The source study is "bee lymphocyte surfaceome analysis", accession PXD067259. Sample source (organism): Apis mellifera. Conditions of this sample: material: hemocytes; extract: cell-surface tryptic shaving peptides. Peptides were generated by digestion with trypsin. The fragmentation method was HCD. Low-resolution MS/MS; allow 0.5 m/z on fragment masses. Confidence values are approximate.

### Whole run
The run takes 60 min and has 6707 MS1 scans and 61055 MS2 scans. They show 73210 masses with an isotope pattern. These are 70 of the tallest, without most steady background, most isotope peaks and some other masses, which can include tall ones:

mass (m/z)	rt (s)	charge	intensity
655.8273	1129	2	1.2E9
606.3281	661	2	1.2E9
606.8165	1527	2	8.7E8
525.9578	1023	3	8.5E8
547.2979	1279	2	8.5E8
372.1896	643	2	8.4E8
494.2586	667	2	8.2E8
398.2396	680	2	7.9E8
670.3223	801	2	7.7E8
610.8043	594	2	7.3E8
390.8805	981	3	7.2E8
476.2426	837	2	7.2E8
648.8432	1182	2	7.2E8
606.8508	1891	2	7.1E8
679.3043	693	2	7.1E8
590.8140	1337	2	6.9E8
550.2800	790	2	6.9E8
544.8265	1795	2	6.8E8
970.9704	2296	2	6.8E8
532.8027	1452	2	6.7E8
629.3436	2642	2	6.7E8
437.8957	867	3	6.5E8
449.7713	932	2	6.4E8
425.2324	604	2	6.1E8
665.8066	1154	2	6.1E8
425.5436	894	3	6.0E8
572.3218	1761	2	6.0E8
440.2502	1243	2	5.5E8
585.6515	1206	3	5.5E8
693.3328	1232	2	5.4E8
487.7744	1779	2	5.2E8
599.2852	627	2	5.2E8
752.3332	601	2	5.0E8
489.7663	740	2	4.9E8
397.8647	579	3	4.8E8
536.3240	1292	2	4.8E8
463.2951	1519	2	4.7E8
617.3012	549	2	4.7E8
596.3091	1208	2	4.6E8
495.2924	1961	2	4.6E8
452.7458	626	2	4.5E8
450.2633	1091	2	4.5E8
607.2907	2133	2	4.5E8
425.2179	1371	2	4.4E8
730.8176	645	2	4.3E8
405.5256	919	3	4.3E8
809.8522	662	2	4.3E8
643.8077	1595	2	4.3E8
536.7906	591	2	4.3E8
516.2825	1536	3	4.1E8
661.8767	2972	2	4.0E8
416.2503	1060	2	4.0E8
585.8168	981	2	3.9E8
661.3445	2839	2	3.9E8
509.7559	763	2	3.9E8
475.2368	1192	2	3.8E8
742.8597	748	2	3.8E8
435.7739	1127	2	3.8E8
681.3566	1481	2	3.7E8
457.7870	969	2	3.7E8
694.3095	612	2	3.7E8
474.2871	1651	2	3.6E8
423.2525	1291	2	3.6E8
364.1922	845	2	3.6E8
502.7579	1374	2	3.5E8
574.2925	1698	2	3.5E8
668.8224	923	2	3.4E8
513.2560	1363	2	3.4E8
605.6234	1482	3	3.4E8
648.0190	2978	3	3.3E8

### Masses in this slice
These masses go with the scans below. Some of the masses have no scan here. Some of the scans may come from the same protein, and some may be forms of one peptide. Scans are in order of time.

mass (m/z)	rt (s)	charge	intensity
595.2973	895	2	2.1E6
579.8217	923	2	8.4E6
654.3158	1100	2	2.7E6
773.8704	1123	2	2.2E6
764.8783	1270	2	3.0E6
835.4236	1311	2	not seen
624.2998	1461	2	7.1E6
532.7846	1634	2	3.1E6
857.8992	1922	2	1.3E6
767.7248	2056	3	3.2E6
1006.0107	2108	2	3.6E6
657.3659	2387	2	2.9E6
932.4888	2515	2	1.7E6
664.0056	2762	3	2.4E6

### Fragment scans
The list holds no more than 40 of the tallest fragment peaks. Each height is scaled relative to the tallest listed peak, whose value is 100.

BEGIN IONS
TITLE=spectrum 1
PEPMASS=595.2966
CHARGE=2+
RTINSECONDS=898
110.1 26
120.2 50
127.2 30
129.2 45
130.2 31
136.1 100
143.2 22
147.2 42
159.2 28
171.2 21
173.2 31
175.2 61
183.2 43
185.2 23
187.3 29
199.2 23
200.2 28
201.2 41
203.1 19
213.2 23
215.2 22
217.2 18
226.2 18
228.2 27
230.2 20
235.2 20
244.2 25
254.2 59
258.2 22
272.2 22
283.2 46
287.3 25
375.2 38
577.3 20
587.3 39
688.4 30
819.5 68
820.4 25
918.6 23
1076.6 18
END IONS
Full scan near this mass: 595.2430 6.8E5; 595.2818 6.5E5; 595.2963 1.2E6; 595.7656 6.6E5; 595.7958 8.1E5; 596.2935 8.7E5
Candidate peptides:
1) ISAVMTPDAER [0.99]
Ions assigned: 819.5 is y7, 175.2 is y1, 254.2 is b3-H2O, 183.2 is b2-H2O, 201.2 is b2, 587.3 is y5, 375.2 is y3, 173.2 is a2, 688.4 is y6, 244.2 is a3, 287.3 is y2-NH3, 820.4 is y7+i, 918.6 is y8, 272.2 is b3, 1076.6 is y10

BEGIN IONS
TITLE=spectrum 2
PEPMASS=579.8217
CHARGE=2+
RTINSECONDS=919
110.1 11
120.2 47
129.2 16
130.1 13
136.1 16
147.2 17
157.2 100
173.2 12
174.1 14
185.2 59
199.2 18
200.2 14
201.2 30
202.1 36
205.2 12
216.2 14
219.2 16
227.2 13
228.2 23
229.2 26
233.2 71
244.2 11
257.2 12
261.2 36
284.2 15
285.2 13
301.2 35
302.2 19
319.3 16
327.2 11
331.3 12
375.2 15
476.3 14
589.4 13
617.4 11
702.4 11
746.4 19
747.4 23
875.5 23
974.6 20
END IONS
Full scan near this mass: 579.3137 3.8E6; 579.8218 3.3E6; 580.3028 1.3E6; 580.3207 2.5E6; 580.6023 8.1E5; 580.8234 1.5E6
Candidate peptides:
1) AIVEEANTAIK [0.98]
Ions assigned: 157.2 is a2, 185.2 is b2, 875.5 is y8, 974.6 is y9, 746.4 is y7, 147.2 is y1, 129.2 is y1-H2O, 284.2 is b3, 331.3 is y3, 617.4 is y6

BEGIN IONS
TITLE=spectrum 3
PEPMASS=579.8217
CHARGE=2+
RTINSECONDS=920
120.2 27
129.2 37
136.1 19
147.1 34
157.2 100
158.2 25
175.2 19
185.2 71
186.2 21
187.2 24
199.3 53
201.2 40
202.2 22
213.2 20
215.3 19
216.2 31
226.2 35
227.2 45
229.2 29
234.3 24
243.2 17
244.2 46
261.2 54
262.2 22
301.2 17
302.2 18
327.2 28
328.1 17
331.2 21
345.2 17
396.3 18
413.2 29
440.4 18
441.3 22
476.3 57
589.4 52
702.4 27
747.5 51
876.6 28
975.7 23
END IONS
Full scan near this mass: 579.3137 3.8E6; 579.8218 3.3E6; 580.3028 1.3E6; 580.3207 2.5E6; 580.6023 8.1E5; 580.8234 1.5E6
Same precursor as scan 2 and at about the same time. Recurring here: scan 2's b2, y1 and y3.
Candidate peptides:
1) AIVEEANTAIK [0.75]
2) ETLINEKSPK [0.05]
Different peptides fit this precursor.
Ions assigned, taking the likeliest candidate: 157.2 is a2, 185.2 is b2, 129.2 is y1-H2O, 147.1 is y1, 413.2 is b4, 331.2 is y3, 243.2 is y2-NH3

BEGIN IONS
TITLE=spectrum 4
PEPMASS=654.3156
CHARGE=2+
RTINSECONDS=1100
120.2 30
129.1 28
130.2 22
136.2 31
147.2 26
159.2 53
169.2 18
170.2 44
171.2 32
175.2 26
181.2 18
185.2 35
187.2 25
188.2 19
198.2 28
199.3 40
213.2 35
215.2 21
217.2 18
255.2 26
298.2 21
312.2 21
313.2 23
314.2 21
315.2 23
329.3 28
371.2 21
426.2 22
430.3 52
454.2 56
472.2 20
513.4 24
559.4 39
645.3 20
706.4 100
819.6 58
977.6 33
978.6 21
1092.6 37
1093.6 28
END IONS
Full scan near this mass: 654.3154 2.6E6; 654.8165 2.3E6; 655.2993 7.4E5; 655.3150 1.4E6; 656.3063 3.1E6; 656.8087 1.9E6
Candidate peptides:
1) QSDGTIFETGPR [0.99]
Ions assigned: 706.4 is y6, 819.6 is y7, 430.3 is y4, 199.3 is b2-NH3, 559.4 is y5, 1092.6 is y10, 977.6 is y9, 120.2 is immonium F, 198.2 is b2-H2O, 1093.6 is y10+i, 329.3 is y3, 175.2 is y1, 255.2 is y2-NH3, 313.2 is b3-H2O, 312.2 is y3-NH3, 978.6 is y9+i, 371.2 is b4-NH3, 472.2 is b5-NH3, 645.3 is precursor-H2O^2

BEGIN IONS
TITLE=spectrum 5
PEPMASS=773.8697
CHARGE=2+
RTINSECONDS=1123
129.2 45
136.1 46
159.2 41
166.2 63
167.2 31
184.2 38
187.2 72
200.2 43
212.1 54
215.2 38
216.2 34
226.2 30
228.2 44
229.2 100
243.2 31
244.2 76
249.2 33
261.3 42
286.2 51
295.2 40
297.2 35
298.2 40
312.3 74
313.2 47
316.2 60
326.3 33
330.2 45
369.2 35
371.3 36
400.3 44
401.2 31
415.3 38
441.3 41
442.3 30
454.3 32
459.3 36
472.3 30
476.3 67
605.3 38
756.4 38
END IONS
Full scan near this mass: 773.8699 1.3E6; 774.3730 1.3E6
Candidate peptides:
1) NNTLEEQLESQNK [0.90]
Ions assigned: 229.2 is b2, 476.3 is y4, 212.1 is b2-NH3, 330.2 is b3, 261.3 is y2, 605.3 is y5, 371.3 is y3-H2O, 243.2 is y2-H2O

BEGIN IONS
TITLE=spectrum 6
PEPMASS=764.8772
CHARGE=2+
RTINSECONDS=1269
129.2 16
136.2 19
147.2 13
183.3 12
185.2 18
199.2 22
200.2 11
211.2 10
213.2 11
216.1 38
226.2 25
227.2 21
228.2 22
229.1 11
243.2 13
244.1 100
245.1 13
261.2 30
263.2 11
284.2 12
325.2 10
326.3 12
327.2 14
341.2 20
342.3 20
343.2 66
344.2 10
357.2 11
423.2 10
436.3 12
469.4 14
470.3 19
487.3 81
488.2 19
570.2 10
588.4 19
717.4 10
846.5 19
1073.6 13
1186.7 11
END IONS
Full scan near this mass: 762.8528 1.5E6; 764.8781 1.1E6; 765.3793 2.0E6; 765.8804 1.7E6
Candidate peptides:
1) NEVLNIEETPENK [0.99]
Ions assigned: 244.1 is b2, 487.3 is y4, 343.2 is b3, 216.1 is a2, 261.2 is y2, 226.2 is b2-H2O, 846.5 is y7, 588.4 is y5, 488.2 is y4+i, 470.3 is y4-NH3, 129.2 is y1-H2O, 469.4 is y4-H2O, 243.2 is y2-H2O, 147.2 is y1, 1073.6 is y9, 326.3 is b3-NH3, 1186.7 is y10, 570.2 is b5, 325.2 is b3-H2O, 717.4 is y6

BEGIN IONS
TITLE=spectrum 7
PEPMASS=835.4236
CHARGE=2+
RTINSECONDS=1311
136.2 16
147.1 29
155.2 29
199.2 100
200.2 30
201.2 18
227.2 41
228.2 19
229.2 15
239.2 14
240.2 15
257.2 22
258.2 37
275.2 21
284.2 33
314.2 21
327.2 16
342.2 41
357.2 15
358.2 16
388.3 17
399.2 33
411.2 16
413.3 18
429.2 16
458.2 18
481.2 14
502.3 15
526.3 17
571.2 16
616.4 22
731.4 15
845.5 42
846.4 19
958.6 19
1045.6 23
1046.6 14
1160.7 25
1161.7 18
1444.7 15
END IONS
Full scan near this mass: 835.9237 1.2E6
Candidate peptides:
1) IIGPEDSINDNNIQK [0.99]
Ions assigned: 199.2 is a2, 845.5 is y7, 227.2 is b2, 258.2 is y2-NH3, 284.2 is b3, 147.1 is y1, 1160.7 is y10, 1045.6 is y9, 257.2 is y2-H2O, 616.4 is y5, 275.2 is y2, 846.4 is y7+i, 958.6 is y8, 1161.7 is y10+i, 388.3 is y3, 502.3 is y4, 731.4 is y6, 1046.6 is y9+i

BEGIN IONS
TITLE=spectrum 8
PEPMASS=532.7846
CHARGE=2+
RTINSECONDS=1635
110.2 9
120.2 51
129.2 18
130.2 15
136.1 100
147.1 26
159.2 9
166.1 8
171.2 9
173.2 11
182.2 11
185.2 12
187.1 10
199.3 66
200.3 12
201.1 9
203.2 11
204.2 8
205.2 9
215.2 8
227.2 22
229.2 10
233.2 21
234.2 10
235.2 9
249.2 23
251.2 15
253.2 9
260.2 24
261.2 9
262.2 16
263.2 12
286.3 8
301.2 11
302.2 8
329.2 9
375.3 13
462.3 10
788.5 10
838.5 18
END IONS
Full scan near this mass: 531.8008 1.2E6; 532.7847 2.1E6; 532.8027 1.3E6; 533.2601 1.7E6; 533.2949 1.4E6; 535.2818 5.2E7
Candidate peptides:
1) LINFDSDIK [0.99]
Ions assigned: 199.3 is a2, 120.2 is immonium F, 147.1 is y1, 260.2 is y2, 227.2 is b2, 838.5 is y7, 129.2 is y1-H2O, 375.3 is y3, 462.3 is y4, 788.5 is b7-NH3

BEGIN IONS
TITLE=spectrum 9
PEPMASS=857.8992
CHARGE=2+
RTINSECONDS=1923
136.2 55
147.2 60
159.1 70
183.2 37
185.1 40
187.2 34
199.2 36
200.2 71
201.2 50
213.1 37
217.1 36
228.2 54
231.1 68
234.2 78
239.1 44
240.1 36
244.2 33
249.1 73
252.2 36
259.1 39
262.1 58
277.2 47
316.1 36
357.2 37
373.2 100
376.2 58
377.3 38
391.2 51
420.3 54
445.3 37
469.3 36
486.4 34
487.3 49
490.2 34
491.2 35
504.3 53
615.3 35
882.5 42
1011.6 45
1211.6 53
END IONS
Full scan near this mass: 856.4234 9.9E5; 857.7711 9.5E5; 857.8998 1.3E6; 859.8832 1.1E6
Candidate peptides:
1) EFNLSIESYQQNDK [0.99]
Ions assigned: 373.2 is b3-H2O, 249.1 is a2, 147.2 is y1, 376.2 is y3, 262.1 is y2, 136.2 is immonium Y, 1211.6 is y10, 504.3 is y4 or b4, 391.2 is b3, 487.3 is b4-NH3 or y4-NH3, 277.2 is b2, 1011.6 is y8, 882.5 is y7, 259.1 is b2-H2O

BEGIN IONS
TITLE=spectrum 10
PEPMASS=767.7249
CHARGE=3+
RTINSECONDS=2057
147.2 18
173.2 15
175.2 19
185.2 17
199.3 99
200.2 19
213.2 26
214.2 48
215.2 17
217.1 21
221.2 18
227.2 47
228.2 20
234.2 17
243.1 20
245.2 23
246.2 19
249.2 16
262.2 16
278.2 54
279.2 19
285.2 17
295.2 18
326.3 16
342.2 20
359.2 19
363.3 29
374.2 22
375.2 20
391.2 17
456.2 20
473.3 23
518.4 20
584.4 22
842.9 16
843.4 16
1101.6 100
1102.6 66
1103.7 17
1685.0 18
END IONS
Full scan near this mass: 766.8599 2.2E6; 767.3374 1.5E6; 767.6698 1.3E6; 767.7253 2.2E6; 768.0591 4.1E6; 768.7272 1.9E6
Candidate peptides:
1) IIYGGLPDENKPEEEEILSR [0.90]
Ions assigned: 1101.6 is y9, 199.3 is a2, 1102.6 is y9+i, 227.2 is b2, 175.2 is y1, 1685.0 is y14 or b15, 262.2 is y2, 842.9 is y14^2 or b15^2

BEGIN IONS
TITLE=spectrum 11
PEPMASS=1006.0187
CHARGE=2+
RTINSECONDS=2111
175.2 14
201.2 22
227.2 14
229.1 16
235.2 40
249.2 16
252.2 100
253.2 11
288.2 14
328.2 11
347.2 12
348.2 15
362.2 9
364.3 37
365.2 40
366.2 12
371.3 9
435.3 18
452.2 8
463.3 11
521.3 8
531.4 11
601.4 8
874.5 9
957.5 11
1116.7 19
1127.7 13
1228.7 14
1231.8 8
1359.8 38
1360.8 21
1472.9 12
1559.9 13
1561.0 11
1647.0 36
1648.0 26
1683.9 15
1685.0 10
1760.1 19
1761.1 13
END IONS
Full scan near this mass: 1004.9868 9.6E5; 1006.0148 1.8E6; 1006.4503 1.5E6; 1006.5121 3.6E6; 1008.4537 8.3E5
Candidate peptides:
1) DIVPETQTGLIQDETPVR [0.90]
Ions assigned: 201.2 is a2, 229.1 is b2, 1683.9 is y15, 1228.7 is y11, 175.2 is y1, 1127.7 is y10, 957.5 is y8, 328.2 is b3, 1685.0 is y15+i, 371.3 is y3, 601.4 is y5

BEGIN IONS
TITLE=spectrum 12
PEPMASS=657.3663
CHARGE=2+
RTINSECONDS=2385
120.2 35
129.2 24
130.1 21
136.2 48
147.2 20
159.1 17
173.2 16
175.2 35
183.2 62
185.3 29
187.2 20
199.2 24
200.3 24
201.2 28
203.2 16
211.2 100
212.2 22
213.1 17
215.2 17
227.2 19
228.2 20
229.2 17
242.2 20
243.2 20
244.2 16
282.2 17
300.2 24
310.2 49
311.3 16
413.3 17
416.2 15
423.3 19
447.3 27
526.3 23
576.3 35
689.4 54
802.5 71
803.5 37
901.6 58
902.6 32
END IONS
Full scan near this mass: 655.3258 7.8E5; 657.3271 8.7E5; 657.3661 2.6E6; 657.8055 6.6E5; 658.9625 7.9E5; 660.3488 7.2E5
Candidate peptides:
1) MAPLVILEASNR [0.99]
Ions assigned: 802.5 is y7, 901.6 is y8, 689.4 is y6, 803.5 is y7+i, 175.2 is y1 or a2, 576.3 is y5, 902.6 is y8+i, 447.3 is y4, 300.2 is b3, 282.2 is b3-H2O, 413.3 is b4, 203.2 is b2

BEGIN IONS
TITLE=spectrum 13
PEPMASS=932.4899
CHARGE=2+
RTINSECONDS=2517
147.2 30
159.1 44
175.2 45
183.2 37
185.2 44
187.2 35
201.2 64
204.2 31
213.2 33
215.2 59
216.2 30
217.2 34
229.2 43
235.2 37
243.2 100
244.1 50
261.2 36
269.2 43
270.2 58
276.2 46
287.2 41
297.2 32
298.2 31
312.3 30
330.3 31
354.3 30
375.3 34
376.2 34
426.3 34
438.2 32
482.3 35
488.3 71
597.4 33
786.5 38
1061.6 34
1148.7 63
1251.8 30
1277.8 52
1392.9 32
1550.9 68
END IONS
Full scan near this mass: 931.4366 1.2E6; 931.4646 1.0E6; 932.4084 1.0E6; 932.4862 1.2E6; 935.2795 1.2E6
Candidate peptides:
1) IEISQQNEILVDSFTK [0.75]
Ions assigned: 243.2 is b2, 215.2 is a2, 482.3 is y4, 597.4 is y5, 147.2 is y1

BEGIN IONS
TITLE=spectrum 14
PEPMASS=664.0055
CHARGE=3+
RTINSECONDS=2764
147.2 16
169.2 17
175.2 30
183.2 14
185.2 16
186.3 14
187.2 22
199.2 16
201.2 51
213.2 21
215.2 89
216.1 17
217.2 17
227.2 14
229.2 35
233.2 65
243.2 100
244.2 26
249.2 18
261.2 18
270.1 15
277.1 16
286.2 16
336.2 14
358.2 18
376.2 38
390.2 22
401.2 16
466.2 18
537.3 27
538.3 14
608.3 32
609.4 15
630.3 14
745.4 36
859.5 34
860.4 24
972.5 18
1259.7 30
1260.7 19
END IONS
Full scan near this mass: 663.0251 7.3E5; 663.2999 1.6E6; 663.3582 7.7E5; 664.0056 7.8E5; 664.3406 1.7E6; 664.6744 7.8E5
Candidate peptides:
1) IEFIDIGTEINHAAAYGR [0.99]
Ions assigned: 243.2 is b2, 215.2 is a2, 745.4 is y7, 859.5 is y8, 608.3 is y6, 1259.7 is y12, 175.2 is y1, 537.3 is y5, 860.4 is y8+i, 390.2 is b3, 1260.7 is y12+i, 972.5 is y9, 466.2 is y4, 609.4 is y6+i, 630.3 is y12^2

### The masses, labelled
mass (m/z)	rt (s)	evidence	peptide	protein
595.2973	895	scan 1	ISAVMTPDAER	Uncharacterized protein LOC725662 isoform X1 (A0A7M7MVK3)
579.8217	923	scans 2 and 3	AIVEEANTAIK	Protein odr-4 homolog (A0A7M7LKT0)
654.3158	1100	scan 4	QSDGTIFETGPR	Protoporphyrinogen oxidase (A0A7M7GAI2)
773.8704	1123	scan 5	NNTLEEQLESQNK	Uncharacterized protein LOC725662 isoform X1 (A0A7M7MVK3)
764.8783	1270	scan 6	NEVLNIEETPENK	Uncharacterized protein LOC725662 isoform X1 (A0A7M7MVK3)
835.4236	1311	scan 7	IIGPEDSINDNNIQK	Protein odr-4 homolog (A0A7M7LKT0)
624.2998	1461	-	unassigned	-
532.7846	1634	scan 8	LINFDSDIK	Uncharacterized protein LOC725662 isoform X1 (A0A7M7MVK3)
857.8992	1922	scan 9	EFNLSIESYQQNDK	Uncharacterized protein LOC725662 isoform X1 (A0A7M7MVK3)
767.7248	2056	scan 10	IIYGGLPDENKPEEEEILSR	Uncharacterized protein LOC725662 isoform X1 (A0A7M7MVK3)
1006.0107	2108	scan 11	DIVPETQTGLIQDETPVR	Uncharacterized protein LOC725662 isoform X1 (A0A7M7MVK3)
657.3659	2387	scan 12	MAPLVILEASNR	Protoporphyrinogen oxidase (A0A7M7GAI2)
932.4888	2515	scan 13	IEISQQNEILVDSFTK (uncertain)	Uncharacterized protein LOC725662 isoform X1 (A0A7M7MVK3), if the peptide is right
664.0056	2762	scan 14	IEFIDIGTEINHAAAYGR	Glyoxalase domain-containing protein 4 (A0A7M7R9K2)

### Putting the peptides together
- Scans 1, 5, 6, 8, 9, 10 and 11: 7 peptides of Uncharacterized protein LOC725662 isoform X1 (LOC725662, A0A7M7MVK3). These scans cover residues 1226-1238, 1325-1338, 1926-1934, 2460-2477, 2827-2839, 3118-3137 and 3446-3456 of its 3877 residues. Scan 13 may belong here too.
- Scans 2 and 7: 2 peptides of Protein odr-4 homolog (727261, A0A7M7LKT0). These scans cover residues 108-122 and 311-321 of its 460 residues. Scan 3 may belong here too.
- Scans 4 and 12: 2 peptides of Protoporphyrinogen oxidase (LOC552482, A0A7M7GAI2). These scans cover residues 24-35 and 45-56 of its 483 residues.